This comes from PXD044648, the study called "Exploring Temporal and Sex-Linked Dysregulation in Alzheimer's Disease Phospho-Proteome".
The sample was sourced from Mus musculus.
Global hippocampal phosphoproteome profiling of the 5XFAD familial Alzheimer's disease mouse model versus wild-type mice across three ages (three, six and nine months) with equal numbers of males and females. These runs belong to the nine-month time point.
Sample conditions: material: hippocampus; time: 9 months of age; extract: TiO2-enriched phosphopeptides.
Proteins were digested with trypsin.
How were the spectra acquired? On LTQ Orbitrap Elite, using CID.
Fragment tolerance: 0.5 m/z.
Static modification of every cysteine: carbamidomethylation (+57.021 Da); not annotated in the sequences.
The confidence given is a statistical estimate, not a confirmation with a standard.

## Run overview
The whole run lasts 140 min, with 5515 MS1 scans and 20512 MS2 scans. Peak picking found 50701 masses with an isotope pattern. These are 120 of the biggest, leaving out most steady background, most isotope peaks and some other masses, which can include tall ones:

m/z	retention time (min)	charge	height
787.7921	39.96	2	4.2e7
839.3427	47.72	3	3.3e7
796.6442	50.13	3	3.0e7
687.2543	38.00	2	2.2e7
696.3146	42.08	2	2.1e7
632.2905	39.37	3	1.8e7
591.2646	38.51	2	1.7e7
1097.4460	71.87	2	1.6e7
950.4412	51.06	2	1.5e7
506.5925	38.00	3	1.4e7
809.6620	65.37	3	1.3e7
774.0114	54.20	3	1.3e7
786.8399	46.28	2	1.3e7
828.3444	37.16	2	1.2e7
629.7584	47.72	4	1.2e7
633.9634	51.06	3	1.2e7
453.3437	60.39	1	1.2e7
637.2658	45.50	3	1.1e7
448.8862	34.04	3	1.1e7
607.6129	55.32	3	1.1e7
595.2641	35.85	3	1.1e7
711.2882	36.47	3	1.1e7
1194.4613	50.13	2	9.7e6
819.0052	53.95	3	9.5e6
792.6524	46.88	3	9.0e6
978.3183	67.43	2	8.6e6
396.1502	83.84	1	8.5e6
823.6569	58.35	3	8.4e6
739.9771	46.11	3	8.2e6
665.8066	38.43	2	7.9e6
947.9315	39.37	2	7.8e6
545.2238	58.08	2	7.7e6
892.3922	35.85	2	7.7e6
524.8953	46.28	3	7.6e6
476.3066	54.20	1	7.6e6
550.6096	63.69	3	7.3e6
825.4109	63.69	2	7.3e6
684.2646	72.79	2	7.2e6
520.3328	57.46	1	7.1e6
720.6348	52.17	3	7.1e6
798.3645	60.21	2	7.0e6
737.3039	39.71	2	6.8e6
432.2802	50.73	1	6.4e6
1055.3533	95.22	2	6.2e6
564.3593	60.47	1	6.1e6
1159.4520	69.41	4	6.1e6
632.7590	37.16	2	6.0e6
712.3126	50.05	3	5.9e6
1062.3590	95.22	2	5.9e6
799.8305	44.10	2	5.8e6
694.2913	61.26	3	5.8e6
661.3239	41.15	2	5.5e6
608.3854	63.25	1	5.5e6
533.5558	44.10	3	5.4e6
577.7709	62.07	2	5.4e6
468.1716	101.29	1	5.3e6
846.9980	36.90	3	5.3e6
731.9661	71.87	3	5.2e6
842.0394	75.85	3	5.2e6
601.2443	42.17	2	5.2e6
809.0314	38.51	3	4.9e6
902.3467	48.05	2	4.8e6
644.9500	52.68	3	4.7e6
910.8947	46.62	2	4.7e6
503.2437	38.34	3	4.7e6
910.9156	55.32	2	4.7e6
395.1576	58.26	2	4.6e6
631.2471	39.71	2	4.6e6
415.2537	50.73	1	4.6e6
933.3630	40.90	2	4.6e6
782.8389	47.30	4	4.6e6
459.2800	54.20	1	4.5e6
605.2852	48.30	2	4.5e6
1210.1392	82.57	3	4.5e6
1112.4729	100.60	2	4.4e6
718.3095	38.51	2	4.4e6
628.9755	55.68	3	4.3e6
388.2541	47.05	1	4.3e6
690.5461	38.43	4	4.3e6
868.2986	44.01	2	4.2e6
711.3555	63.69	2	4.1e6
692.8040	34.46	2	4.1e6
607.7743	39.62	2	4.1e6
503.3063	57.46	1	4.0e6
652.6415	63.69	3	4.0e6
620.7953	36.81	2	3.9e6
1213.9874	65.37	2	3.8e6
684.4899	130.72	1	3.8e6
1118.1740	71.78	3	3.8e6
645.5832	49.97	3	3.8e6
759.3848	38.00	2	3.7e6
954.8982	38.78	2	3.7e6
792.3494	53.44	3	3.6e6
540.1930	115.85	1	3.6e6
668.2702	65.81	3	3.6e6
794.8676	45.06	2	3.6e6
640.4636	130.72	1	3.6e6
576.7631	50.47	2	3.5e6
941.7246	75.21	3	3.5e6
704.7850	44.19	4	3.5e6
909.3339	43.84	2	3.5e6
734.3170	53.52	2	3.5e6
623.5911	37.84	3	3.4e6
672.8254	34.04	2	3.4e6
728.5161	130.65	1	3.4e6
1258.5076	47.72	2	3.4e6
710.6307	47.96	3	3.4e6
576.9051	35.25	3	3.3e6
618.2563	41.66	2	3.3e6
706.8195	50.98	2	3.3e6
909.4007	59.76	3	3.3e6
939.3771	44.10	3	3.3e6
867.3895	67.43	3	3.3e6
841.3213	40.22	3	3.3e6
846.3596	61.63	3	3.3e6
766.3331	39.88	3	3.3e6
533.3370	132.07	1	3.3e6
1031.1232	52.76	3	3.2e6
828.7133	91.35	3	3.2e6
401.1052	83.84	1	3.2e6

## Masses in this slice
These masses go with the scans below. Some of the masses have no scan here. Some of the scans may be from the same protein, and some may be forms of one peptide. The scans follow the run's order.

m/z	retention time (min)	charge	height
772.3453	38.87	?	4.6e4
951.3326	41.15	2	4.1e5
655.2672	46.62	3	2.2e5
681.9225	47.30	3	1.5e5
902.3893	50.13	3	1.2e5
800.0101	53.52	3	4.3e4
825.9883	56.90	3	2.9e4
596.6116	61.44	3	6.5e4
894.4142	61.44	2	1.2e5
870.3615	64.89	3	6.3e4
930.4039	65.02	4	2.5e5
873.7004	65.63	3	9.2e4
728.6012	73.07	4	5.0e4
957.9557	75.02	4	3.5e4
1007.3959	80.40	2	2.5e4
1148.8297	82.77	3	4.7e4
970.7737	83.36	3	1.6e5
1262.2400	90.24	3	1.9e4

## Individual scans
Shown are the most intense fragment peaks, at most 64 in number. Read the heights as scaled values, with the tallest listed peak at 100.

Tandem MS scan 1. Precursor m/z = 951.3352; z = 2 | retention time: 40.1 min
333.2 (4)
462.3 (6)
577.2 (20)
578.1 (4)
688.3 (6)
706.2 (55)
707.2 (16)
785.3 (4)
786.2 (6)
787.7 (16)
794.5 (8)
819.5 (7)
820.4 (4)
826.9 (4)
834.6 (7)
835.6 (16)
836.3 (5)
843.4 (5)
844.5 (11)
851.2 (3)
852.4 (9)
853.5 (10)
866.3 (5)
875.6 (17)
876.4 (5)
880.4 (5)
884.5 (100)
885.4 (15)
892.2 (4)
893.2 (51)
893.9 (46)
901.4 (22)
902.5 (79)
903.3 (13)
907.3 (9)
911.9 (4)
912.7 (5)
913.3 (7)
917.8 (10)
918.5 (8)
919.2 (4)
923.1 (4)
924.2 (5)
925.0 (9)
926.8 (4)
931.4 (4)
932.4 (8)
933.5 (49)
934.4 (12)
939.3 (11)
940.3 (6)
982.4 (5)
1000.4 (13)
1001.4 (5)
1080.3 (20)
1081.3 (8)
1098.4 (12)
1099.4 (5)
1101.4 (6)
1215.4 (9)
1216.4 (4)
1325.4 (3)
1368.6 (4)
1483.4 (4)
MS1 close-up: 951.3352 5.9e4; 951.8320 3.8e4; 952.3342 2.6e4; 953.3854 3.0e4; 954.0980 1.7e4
Top candidate: ESSDS[Phospho]TNTT[Phospho]IEDEDAK (0.45); or ESS[Phospho]DSTNTT[Phospho]IEDEDAK (0.30); or ESSDST[Phospho]NTT[Phospho]IEDEDAK (0.15)
From: Calcium/calmodulin-dependent protein kinase type II subunit beta (Camk2b, P28652)
Explained peaks, assuming the first: 333.2 [y3]; 462.3 [y4]; 577.2 [y5]; 578.1 [y5 13C]; 688.3 [y6-H2O]; 706.2 [y6]; 707.2 [y6 13C]; 794.5 [y14-H3PO4 2+]; 819.5 [y7]; 820.4 [y7 13C]; 843.4 [y14 2+]; 902.5 [parent-H3PO4 2+]; 982.4 [y8-H2O]; 1000.4 [y8]; 1001.4 [y8 13C]; 1098.4 [b10-H3PO4]; 1099.4 [b10-H3PO4 13C]; 1101.4 [y9]; 1215.4 [y10]; 1216.4 [y10 13C]; 1325.4 [b11]; 1483.4 [y12]

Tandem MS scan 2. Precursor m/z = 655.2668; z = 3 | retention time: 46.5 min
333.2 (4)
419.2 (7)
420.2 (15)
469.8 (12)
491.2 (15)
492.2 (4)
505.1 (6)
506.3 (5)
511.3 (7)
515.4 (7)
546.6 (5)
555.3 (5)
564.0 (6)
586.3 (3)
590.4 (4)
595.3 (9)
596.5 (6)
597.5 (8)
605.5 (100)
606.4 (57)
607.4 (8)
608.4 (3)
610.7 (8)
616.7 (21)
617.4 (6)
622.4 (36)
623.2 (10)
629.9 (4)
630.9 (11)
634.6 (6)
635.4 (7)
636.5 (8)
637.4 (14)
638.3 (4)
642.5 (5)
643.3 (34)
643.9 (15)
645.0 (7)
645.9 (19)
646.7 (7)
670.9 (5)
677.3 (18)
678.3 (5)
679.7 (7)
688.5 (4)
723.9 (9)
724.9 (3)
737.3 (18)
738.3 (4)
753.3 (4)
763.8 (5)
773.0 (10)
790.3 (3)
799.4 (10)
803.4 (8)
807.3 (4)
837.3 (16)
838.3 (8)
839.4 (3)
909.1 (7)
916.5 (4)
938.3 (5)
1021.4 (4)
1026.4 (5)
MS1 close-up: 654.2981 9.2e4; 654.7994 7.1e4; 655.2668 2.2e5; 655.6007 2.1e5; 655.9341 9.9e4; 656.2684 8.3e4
Top candidate: AKS[Phospho]PSSDSWTCADASTGR (0.75); or AKSPS[Phospho]SDSWTCADASTGR (0.10); or AKSPSS[Phospho]DSWTCADASTGR (0.05)
From: ADP-ribosylation factor GTPase-activating protein 1 (Arfgap1, Q9EPJ9)
Explained peaks, assuming the first: 333.2 [y3]; 420.2 [y4]; 469.8 [y9 2+]; 491.2 [y5]; 492.2 [y5 13C]; 515.4 [b10-H3PO4 2+]; 595.3 [b11-H3PO4 2+]; 622.4 [parent-H3PO4 3+]; 630.9 [b12-H3PO4 2+]; 677.3 [y7]; 678.3 [y7 13C]; 688.5 [b13-H3PO4 2+]; 723.9 [b14-H3PO4 2+]; 737.3 [b13 2+]; 753.3 [b7]; 773.0 [b14 2+]; 799.4 [y15 2+]; 837.3 [y8]; 838.3 [y8 13C]; 1026.4 [b9]

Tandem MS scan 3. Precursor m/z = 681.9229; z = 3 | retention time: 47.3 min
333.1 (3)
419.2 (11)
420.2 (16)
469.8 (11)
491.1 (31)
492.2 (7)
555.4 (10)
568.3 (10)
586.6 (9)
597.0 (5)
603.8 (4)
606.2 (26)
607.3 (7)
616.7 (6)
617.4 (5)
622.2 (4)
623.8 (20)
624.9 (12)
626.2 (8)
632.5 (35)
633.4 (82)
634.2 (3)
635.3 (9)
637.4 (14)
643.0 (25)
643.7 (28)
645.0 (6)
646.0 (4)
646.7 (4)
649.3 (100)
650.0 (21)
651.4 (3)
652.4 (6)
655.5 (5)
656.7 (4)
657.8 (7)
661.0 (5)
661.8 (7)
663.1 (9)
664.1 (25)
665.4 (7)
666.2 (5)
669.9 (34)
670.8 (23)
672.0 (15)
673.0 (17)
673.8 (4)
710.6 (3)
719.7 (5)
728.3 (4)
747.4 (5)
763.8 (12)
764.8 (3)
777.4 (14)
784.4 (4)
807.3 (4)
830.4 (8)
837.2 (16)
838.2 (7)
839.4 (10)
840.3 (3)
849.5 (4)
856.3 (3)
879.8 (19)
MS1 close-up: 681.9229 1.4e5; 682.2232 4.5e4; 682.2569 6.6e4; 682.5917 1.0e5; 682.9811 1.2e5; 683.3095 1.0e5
Top candidate: AKS[Phospho]PSSDS[Phospho]WTCADASTGR (0.55); or AKS[Phospho]PSSDSWT[Phospho]CADASTGR (0.15); or AKS[Phospho]PSS[Phospho]DSWTCADASTGR (0.10); or AKSPS[Phospho]SDS[Phospho]WTCADASTGR (0.05)
From: ADP-ribosylation factor GTPase-activating protein 1 (Arfgap1, Q9EPJ9)
Explained peaks, assuming the first: 333.1 [y3]; 419.2 [y8 2+]; 420.2 [y4]; 469.8 [y9 2+]; 491.1 [y5]; 492.2 [y5 13C]; 555.4 [b10-H3PO4 2+]; 606.2 [y6]; 607.3 [y6 13C]; 635.3 [b11-H3PO4 2+]; 649.3 [parent-H3PO4 3+]; 719.7 [b12 2+]; 728.3 [b13-H3PO4 2+]; 747.4 [y13 2+]; 763.8 [b14-H3PO4 2+]; 777.4 [b13 2+]; 807.3 [b15-H3PO4 2+]; 837.2 [y8]; 838.2 [y8 13C]; 839.4 [y15 2+]; 856.3 [b15 2+]

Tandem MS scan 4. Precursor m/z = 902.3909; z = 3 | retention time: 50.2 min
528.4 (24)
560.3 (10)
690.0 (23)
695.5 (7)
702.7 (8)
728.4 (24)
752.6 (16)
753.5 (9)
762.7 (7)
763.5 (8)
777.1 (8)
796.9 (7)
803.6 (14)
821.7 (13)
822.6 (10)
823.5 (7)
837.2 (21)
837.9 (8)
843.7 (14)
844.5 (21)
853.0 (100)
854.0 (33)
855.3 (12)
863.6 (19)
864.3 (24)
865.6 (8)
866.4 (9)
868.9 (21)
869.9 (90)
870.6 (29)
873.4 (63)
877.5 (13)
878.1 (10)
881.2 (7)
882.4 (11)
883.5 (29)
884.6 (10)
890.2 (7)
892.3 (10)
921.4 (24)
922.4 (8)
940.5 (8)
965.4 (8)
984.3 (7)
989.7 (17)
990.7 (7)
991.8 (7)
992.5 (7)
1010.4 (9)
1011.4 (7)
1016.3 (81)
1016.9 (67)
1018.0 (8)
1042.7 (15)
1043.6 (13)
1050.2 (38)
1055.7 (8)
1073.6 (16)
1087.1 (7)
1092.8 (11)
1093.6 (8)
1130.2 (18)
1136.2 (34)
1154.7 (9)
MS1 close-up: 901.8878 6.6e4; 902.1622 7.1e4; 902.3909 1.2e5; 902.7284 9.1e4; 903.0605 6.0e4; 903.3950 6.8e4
Top candidate: RSSGTAPAPAS[Phospho]PS[Phospho]PPEPGPGGEAESVR (0.80)
From: Spastin (Spast, Q9QYY8), if the peptide is right
Explained peaks: 528.4 [y11 2+]; 560.3 [b6]; 690.0 [y14 2+]; 728.4 [b8]; 777.1 [b16-H3PO4 2+]; 821.7 [y16 2+]; 869.9 [parent-H3PO4 3+]; 965.4 [b11-H3PO4]; 989.7 [y19 2+]; 1055.7 [y11]; 1073.6 [y21 2+]

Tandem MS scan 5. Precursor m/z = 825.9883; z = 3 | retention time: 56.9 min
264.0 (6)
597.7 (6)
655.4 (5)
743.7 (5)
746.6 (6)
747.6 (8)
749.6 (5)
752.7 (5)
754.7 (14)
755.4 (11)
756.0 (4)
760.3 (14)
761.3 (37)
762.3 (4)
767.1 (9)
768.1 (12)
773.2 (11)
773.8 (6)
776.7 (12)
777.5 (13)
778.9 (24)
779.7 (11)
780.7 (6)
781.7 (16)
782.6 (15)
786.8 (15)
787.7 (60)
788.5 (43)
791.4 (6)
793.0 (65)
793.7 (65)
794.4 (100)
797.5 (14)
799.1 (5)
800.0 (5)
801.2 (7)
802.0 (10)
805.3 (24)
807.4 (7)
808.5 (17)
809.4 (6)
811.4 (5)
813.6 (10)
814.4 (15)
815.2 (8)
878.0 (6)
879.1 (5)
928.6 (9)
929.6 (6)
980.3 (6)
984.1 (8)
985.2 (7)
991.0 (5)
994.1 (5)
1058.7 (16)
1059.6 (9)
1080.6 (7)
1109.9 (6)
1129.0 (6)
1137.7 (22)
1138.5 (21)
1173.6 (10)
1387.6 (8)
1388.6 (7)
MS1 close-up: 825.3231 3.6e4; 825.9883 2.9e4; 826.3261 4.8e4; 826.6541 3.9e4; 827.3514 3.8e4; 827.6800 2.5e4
Top candidate: MAGTMETSEMVNGAAEQRTS[Phospho]S[Phospho]K (0.30); or MAGTMETSEMVNGAAEQRT[Phospho]SS[Phospho]K (0.15); or MAGTMETSEMVNGAAEQRT[Phospho]S[Phospho]SK (0.10); or MAGTMETS[Phospho]EMVNGAAEQRTSS[Phospho]K (0.05)
From: Spectrin beta chain, non-erythrocytic 1 (Sptbn1, Q62261), if the peptide is right
Explained peaks, assuming the first: 597.7 [y10 2+]; 791.4 [b8-H2O]; 793.7 [parent-H3PO4 3+]; 878.0 [y15 2+]; 928.6 [y16 2+]; 984.1 [y17-H2O 2+]; 1058.7 [y18 2+]; 1137.7 [y20 2+]

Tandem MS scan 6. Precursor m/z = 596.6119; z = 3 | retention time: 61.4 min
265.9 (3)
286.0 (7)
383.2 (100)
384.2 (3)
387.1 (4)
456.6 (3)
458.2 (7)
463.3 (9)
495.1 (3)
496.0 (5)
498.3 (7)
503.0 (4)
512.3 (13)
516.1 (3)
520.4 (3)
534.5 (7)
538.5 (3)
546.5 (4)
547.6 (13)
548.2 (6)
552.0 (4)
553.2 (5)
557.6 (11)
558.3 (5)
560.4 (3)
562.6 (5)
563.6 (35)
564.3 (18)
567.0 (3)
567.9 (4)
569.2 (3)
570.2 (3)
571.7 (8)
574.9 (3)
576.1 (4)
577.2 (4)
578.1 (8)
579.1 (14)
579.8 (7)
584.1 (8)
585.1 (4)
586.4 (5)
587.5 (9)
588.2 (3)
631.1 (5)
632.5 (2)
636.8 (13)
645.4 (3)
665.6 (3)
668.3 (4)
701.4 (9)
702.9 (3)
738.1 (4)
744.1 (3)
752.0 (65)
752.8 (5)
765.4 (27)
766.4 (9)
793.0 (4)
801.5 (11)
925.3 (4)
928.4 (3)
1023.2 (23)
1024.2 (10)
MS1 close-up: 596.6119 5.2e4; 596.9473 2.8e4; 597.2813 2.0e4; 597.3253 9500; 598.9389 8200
Top candidate: DAVTEDS[Phospho]PQPPLPSVR (0.99)
From: TP53-binding protein 1 (Tp53bp1, P70399)
Explained peaks: 286.0 [b3]; 383.2 [y7 2+]; 387.1 [b4]; 458.2 [y4]; 463.3 [b9-H3PO4 2+]; 512.3 [b9 2+]; 516.1 [b5]; 563.6 [parent-H3PO4 3+]; 579.1 [y10 2+]; 631.1 [b6]; 636.8 [y11 2+]; 668.3 [y6]; 701.4 [y12 2+]; 702.9 [y13-H3PO4 2+]; 752.0 [y13 2+]; 765.4 [y7]; 766.4 [y7 13C]; 801.5 [y14 2+]; 925.3 [b9-H3PO4]; 1023.2 [b9]; 1024.2 [b9 13C]

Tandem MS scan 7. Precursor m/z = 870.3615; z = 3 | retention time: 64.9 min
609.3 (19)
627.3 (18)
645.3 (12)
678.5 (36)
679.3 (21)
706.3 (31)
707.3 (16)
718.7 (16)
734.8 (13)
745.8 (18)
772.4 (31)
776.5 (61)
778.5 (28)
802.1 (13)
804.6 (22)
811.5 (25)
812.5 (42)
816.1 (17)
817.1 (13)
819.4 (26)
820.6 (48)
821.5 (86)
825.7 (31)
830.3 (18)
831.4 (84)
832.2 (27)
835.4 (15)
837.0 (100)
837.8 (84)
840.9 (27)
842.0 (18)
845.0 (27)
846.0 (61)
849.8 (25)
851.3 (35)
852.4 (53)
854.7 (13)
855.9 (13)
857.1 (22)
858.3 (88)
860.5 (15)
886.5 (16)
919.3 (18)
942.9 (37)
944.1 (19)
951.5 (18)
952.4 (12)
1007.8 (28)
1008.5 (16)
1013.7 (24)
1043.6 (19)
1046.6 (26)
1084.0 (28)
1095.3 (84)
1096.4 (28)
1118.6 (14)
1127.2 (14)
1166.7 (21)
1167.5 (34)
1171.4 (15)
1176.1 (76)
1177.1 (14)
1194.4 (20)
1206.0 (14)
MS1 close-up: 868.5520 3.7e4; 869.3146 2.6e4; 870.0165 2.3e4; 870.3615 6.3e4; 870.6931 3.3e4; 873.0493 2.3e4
Top candidate: GSLPPAALES[Phospho]SDS[Phospho]TNTTIEDEDAK as its M+1 isotope (0.15); or GSLPPAALESS[Phospho]DS[Phospho]TNTTIEDEDAK as its M+1 isotope (0.10); or GSLPPAALES[Phospho]S[Phospho]DSTNTTIEDEDAK as its M+1 isotope (0.10); or GSLPPAALES[Phospho]SDST[Phospho]NTTIEDEDAK as its M+1 isotope (0.10)
From: a variant or close relative of Calcium/calmodulin-dependent protein kinase type II subunit beta (Camk2b, P28652), if the peptide is right
Explained peaks, assuming the first: 706.3 [y6]; 819.4 [y7]; 845.0 [b16 2+]; 951.5 [y16 2+]; 1043.6 [y18 2+]; 1176.1 [y21 2+]

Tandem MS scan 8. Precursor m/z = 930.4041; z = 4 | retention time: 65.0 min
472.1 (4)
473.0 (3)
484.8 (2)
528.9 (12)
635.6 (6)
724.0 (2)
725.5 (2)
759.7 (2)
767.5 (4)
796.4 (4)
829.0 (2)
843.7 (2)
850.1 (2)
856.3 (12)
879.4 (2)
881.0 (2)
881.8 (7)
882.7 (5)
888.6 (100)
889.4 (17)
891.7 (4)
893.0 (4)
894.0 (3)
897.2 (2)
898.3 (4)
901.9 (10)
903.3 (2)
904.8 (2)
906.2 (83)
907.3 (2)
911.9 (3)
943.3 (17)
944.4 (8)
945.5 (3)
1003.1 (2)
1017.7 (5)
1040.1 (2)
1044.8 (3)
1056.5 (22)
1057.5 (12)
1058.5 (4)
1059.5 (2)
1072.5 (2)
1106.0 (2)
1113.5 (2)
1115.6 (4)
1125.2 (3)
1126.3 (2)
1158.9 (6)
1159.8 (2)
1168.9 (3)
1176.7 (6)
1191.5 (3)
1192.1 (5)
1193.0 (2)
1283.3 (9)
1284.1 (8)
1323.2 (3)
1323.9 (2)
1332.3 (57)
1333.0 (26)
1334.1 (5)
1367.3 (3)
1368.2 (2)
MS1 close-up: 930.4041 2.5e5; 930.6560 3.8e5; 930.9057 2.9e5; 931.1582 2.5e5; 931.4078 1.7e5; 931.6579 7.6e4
Top candidate: LHESEEAFIPDDSSQYRT[Phospho]PS[Phospho]PGEQQQVQEVK (0.60); or LHESEEAFIPDDSS[Phospho]QYRTPS[Phospho]PGEQQQVQEVK (0.10); or LHESEEAFIPDDS[Phospho]SQYRTPS[Phospho]PGEQQQVQEVK (0.10)
From: Small membrane A-kinase anchor protein (Q9CPS8)
Explained peaks, assuming the first: 528.9 [b9 2+]; 796.4 [b7]; 856.3 [y21 3+]; 888.6 [y22 3+]; 906.2 [parent-H3PO4 4+]; 943.3 [b8]; 944.4 [b8 13C]; 1003.1 [b17 2+]; 1044.8 [b18-H3PO4 2+]; 1056.5 [b9]; 1057.5 [b9 13C]; 1115.6 [y9]; 1125.2 [y18 2+]; 1176.7 [b20-H3PO4 2+]; 1283.3 [y22-H3PO4 2+ or y21 2+]; 1332.3 [y22 2+]; 1367.3 [b23 2+]

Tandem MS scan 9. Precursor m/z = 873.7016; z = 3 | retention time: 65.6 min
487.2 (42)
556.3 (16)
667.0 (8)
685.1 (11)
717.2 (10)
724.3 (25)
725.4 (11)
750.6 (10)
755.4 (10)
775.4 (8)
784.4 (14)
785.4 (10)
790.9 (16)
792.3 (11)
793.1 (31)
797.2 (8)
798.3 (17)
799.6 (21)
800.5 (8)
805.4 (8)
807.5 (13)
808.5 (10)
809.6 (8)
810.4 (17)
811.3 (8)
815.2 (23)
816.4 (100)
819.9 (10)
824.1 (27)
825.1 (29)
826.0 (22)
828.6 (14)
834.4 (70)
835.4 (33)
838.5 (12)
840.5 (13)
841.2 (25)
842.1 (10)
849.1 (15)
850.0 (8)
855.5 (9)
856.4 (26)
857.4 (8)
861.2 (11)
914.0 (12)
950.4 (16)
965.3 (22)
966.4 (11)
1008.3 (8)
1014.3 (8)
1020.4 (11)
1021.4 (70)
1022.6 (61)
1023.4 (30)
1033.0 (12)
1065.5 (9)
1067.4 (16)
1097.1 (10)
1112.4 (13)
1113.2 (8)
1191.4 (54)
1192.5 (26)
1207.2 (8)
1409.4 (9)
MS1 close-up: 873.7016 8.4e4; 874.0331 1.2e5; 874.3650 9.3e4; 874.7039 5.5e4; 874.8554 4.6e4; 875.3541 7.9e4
Top candidate: LSPEEPAPEAPET[Phospho]PET[Phospho]PEAPGGSAV (0.90)
From: TSC22 domain family protein 3 (Tsc22d3, Q9Z2S7)
Explained peaks: 487.2 [y6]; 556.3 [b5]; 724.3 [b7]; 725.4 [b7 13C]; 784.4 [y9]; 841.2 [parent-H3PO4 3+]; 950.4 [b9]; 965.3 [y10]; 966.4 [y10 13C]; 1021.4 [b10]; 1191.4 [y12]; 1192.5 [y12 13C]

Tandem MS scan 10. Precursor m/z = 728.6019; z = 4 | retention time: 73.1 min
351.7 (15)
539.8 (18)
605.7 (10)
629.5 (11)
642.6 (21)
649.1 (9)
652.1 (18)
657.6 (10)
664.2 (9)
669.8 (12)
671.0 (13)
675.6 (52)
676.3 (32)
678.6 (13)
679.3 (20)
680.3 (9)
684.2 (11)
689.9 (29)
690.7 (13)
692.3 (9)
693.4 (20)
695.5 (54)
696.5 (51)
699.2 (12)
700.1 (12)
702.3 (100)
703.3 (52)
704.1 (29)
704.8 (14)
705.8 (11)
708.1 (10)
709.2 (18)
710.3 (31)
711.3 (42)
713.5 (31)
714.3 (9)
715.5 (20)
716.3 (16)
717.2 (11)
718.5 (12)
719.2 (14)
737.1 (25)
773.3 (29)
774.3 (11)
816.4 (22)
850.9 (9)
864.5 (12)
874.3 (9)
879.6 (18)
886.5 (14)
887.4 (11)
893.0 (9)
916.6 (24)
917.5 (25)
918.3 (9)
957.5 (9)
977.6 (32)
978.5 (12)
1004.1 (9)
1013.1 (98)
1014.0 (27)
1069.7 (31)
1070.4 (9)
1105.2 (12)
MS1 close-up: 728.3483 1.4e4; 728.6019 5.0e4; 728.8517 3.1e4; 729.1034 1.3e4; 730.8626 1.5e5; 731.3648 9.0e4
Top candidate: SEEETS[Phospho]PLVTHQNPAGPVAIAPELESK as its M+1 isotope (0.55); or S[Phospho]EEETSPLVTHQNPAGPVAIAPELESK as its M+1 isotope (0.25); or SEEET[Phospho]SPLVTHQNPAGPVAIAPELESK as its M+1 isotope (0.10)
From: Neutral amino acid transporter A (Slc1a4, O35874)
Explained peaks, assuming the first: 689.9 [y14 2+]; 702.3 [y6]; 703.3 [y6 13C]; 710.3 [b12 2+]; 773.3 [y7]; 774.3 [y7 13C]; 850.9 [b15 2+]; 879.6 [y17 2+ or b16 2+]; 886.5 [y8]; 957.5 [y9]; 977.6 [b18 2+]; 1013.1 [b19 2+]; 1069.7 [b20 2+]; 1105.2 [b21 2+]

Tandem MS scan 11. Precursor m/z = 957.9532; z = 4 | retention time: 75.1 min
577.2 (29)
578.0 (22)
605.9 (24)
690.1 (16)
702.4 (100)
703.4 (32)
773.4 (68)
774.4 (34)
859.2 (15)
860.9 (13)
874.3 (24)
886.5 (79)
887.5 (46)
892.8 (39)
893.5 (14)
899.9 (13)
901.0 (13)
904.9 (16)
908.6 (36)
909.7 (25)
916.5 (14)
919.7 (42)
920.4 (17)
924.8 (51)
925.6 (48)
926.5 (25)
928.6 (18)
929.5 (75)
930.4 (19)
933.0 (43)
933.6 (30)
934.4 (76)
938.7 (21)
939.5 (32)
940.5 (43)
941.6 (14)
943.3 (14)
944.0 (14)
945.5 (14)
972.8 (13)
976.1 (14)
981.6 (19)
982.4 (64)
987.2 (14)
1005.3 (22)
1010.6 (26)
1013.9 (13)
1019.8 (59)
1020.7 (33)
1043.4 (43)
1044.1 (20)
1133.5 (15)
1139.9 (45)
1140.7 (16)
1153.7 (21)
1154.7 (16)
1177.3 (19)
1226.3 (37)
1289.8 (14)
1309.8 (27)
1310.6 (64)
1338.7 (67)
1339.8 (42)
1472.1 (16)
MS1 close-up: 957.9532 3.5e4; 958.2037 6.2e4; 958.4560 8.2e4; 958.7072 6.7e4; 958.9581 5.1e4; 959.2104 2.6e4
Top candidate: VEAIPNS[Phospho]KSEEETS[Phospho]PLVTHQNPAGPVAIAPELESK (0.35); or VEAIPNSKS[Phospho]EEETS[Phospho]PLVTHQNPAGPVAIAPELESK (0.20); or VEAIPNSKSEEET[Phospho]S[Phospho]PLVTHQNPAGPVAIAPELESK (0.10); or VEAIPNSKSEEETS[Phospho]PLVT[Phospho]HQNPAGPVAIAPELESK (0.05)
From: Neutral amino acid transporter A (Slc1a4, O35874), if the peptide is right
Explained peaks, assuming the first: 605.9 [y12 2+]; 690.1 [y14 2+]; 702.4 [y6]; 703.4 [y6 13C]; 773.4 [y7]; 774.4 [y7 13C]; 886.5 [y8]; 887.5 [y8 13C]; 908.6 [b9-H3PO4]; 909.7 [b9-H3PO4 13C]; 933.6 [parent-H3PO4 4+]; 1019.8 [b28 3+]; 1043.4 [b29 3+]; 1139.9 [y31 3+]; 1153.7 [y11]; 1154.7 [y11 13C]; 1177.3 [b21-H3PO4 2+ or y32 3+]; 1226.3 [b21 2+]; 1289.8 [b24-H3PO4 2+]; 1338.7 [b24 2+]; 1472.1 [b27 2+]

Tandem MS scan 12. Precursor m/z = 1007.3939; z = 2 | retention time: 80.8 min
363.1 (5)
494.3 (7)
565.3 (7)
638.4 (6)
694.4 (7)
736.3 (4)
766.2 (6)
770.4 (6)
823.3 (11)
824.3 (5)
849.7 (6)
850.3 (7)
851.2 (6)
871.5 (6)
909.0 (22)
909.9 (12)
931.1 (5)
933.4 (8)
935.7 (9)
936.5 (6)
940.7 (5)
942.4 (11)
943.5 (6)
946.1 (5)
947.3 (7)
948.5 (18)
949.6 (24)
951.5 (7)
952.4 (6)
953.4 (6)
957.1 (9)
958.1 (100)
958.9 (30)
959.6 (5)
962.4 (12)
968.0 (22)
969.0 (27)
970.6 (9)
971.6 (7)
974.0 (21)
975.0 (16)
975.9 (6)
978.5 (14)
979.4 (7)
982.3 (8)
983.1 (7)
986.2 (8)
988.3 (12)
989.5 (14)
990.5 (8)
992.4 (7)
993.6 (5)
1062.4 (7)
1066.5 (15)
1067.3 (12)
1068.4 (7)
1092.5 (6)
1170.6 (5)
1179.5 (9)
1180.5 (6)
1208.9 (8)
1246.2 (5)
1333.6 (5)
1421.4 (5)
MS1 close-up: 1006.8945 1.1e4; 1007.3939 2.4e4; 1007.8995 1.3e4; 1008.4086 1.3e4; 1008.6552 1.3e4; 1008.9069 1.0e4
Top candidate: S[Phospho]EALSS[Phospho]VLDQEEAMDTK as its M+1 isotope (0.45); or S[Phospho]EALS[Phospho]SVLDQEEAMDTK as its M+1 isotope (0.30); or SEALS[Phospho]S[Phospho]VLDQEEAMDTK as its M+1 isotope (0.20)
From: TP53-binding protein 1 (Tp53bp1, P70399)
Explained peaks, assuming the first: 363.1 [y3]; 494.3 [y4]; 565.3 [y5]; 694.4 [y6]; 736.3 [b7-H3PO4]; 823.3 [y7]; 824.3 [y7 13C]; 933.4 [y8-H2O]; 947.3 [b8]; 951.5 [y8]; 958.1 [parent-H3PO4 2+]; 1062.4 [b9]; 1066.5 [y9]; 1067.3 [y9 13C]; 1092.5 [b10-H3PO4]; 1179.5 [y10]; 1180.5 [y10 13C]

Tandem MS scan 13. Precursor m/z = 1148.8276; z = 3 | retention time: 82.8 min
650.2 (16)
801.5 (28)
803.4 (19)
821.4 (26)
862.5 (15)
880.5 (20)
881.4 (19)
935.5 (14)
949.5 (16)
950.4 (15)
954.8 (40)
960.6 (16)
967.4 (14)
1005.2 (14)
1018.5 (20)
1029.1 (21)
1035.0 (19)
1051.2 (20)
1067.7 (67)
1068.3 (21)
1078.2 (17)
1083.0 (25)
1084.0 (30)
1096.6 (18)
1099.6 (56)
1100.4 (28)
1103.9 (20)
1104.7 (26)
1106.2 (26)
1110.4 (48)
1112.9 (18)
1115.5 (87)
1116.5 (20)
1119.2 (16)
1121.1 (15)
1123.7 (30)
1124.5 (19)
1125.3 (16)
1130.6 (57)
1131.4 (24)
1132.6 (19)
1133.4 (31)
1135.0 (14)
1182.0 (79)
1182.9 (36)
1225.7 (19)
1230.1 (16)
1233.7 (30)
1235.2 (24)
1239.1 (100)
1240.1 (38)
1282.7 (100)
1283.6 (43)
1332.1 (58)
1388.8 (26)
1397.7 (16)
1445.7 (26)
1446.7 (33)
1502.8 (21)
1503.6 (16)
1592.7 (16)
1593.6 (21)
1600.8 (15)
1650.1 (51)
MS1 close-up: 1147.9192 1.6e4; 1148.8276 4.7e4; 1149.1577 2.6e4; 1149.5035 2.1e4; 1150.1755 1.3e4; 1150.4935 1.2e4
Top candidate: ENPVLDIVSNPEQS[Phospho]AVEQGDSNSS[Phospho]FNEHLK as its M+1 isotope (0.20); or ENPVLDIVSNPEQS[Phospho]AVEQGDSNS[Phospho]SFNEHLK as its M+1 isotope (0.20); or ENPVLDIVSNPEQS[Phospho]AVEQGDS[Phospho]NSSFNEHLK as its M+1 isotope (0.15); or ENPVLDIVSNPEQSAVEQGDSNS[Phospho]S[Phospho]FNEHLK as its M+1 isotope (0.10)
From: TP53-binding protein 1 (Tp53bp1, P70399), if the peptide is right
Explained peaks, assuming the first: 862.5 [b8-H2O]; 880.5 [b8]; 949.5 [b9-H2O]; 967.4 [b9]; 1005.2 [y17 2+]; 1067.7 [y28 3+]; 1115.5 [parent-H3PO4 3+]; 1133.4 [y19 2+]; 1182.0 [y20 2+]; 1233.7 [y22-H3PO4 2+]; 1239.1 [y21 2+]; 1282.7 [y22 2+]; 1332.1 [y23 2+]; 1388.8 [y24 2+]; 1502.8 [y26 2+]; 1592.7 [b28 2+]; 1600.8 [y28 2+]

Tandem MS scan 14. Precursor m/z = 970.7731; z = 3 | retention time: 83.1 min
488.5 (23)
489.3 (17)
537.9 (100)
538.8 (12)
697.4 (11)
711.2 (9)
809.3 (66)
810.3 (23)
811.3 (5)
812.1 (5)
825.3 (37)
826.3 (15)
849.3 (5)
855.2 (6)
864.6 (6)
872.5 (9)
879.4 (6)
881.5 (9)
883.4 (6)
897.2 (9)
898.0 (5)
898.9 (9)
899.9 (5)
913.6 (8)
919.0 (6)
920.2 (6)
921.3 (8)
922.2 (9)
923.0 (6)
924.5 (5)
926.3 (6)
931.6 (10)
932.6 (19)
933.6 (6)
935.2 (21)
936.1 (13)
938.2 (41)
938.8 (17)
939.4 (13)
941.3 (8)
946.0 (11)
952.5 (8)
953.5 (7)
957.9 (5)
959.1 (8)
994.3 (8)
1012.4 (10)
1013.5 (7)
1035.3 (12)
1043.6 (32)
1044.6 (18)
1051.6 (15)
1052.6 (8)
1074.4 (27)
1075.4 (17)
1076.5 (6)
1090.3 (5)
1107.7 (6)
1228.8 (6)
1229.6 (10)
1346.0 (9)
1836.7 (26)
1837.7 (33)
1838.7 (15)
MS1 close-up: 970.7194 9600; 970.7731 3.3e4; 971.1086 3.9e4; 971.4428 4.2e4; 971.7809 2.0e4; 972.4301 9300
Top candidate: DPLEEIQPLNDLDESQPPAPGS[Phospho]PESR (0.80); or DPLEEIQPLNDLDESQPPAPGSPES[Phospho]R (0.05)
From: Microtubule-associated serine/threonine-protein kinase 3 (Mast3, Q3U214)
Explained peaks, assuming the first: 537.9 [y10 2+]; 697.4 [b6]; 711.2 [y7-H3PO4]; 809.3 [y7]; 810.3 [y7 13C]; 825.3 [b7]; 826.3 [b7 13C]; 855.2 [b15 2+]; 872.5 [y16-H2O 2+]; 879.4 [y9-H3PO4]; 881.5 [y16 2+]; 919.0 [b16 2+]; 922.2 [b8]; 923.0 [b8 13C]; 938.2 [parent-H3PO4 3+]; 938.8 [y17 2+]; 946.0 [y18-H3PO4 2+]; 1035.3 [b9]; 1043.6 [y19 2+]; 1051.6 [b19 2+]; 1074.4 [y10]; 1075.4 [y10 13C]; 1107.7 [y20 2+]; 1228.8 [y22 2+]; 1836.7 [b16]; 1837.7 [b16 13C]

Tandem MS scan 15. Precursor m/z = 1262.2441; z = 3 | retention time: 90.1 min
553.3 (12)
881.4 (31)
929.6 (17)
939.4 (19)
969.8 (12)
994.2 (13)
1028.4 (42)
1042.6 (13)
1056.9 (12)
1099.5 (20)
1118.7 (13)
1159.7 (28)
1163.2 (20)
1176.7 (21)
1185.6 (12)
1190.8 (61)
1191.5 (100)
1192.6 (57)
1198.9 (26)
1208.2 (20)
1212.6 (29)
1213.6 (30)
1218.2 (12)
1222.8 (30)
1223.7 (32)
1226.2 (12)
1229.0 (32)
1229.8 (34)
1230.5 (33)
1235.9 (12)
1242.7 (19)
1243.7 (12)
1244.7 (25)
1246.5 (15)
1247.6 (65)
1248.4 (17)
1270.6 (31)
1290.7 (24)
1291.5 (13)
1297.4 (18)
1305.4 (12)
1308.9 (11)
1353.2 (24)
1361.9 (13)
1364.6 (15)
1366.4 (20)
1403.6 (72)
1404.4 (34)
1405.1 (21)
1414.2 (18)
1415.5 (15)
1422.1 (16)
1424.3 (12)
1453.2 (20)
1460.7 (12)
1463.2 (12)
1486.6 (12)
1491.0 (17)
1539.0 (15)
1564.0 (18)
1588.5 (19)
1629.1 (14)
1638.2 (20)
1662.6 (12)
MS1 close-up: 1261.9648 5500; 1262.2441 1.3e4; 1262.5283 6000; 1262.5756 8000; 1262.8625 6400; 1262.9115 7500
Top candidate: VPELLGPEDQLVLGPDQPEDEVGESS[Phospho]EEEPVESR as its M+1 isotope (0.35); or VPELLGPEDQLVLGPDQPEDEVGES[Phospho]SEEEPVESR as its M+1 isotope (0.30); or VPELLGPEDQLVLGPDQPEDEVGESSEEEPVES[Phospho]R as its M+1 isotope (0.20)
From: Caveolae-associated protein 3 (Cavin3, Q91VJ2)
Explained peaks, assuming the first: 1056.9 [y18 2+]; 1176.7 [b22-H2O 2+]; 1185.6 [b22 2+]; 1190.8 [y21 2+]; 1191.5 [b11]; 1192.6 [b11 13C]; 1229.0 [parent-H3PO4 3+]; 1247.6 [y22 2+]; 1290.7 [b12]; 1291.5 [b12 13C]; 1297.4 [y23 2+]; 1403.6 [b13]; 1404.4 [b13 13C]; 1415.5 [y13-H3PO4]; 1460.7 [b14]; 1588.5 [y28 2+]

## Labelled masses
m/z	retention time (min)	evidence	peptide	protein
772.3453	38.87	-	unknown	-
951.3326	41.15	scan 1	ESSDS[Phospho]TNTT[Phospho]IEDEDAK (site uncertain)	Camk2b
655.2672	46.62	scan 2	AKS[Phospho]PSSDSWTCADASTGR (site uncertain)	Arfgap1
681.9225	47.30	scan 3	AKS[Phospho]PSSDS[Phospho]WTCADASTGR (site uncertain)	Arfgap1
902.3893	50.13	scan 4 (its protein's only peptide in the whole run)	RSSGTAPAPAS[Phospho]PS[Phospho]PPEPGPGGEAESVR (uncertain)	Spast, if the peptide is right (rests on one peptide)
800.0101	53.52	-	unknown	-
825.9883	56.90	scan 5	MAGTMETSEMVNGAAEQRTS[Phospho]S[Phospho]K (only a guess)	Sptbn1, if the peptide is right
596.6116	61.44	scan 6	DAVTEDS[Phospho]PQPPLPSVR	Tp53bp1
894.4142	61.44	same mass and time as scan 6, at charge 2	DAVTEDS[Phospho]PQPPLPSVR	Tp53bp1
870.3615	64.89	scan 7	GSLPPAALES[Phospho]SDS[Phospho]TNTTIEDEDAK as its M+1 isotope (only a guess)	a variant or close relative of Camk2b, if the peptide is right
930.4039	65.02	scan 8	LHESEEAFIPDDSSQYRT[Phospho]PS[Phospho]PGEQQQVQEVK (site uncertain)	Small membrane A-kinase anchor protein (Q9CPS8)
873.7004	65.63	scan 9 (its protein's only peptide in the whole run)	LSPEEPAPEAPET[Phospho]PET[Phospho]PEAPGGSAV	Tsc22d3 (rests on one peptide)
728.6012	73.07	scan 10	SEEETS[Phospho]PLVTHQNPAGPVAIAPELESK as its M+1 isotope (site uncertain)	Slc1a4
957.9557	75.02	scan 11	VEAIPNS[Phospho]KSEEETS[Phospho]PLVTHQNPAGPVAIAPELESK (only a guess)	Slc1a4, if the peptide is right
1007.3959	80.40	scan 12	S[Phospho]EALSS[Phospho]VLDQEEAMDTK as its M+1 isotope (site uncertain)	Tp53bp1
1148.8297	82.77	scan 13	ENPVLDIVSNPEQS[Phospho]AVEQGDSNSS[Phospho]FNEHLK as its M+1 isotope (only a guess)	Tp53bp1, if the peptide is right
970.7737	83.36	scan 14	DPLEEIQPLNDLDESQPPAPGS[Phospho]PESR (site uncertain)	Mast3
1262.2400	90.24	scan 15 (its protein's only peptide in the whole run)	VPELLGPEDQLVLGPDQPEDEVGESS[Phospho]EEEPVESR as its M+1 isotope (site uncertain)	Cavin3 (rests on one peptide)

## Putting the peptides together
- Scans 6 and 12: 2 peptides of TP53-binding protein 1 (Tp53bp1, P70399). These scans cover residues 627-643 and 816-831 of its 1969 residues. Scan 13 may belong here too.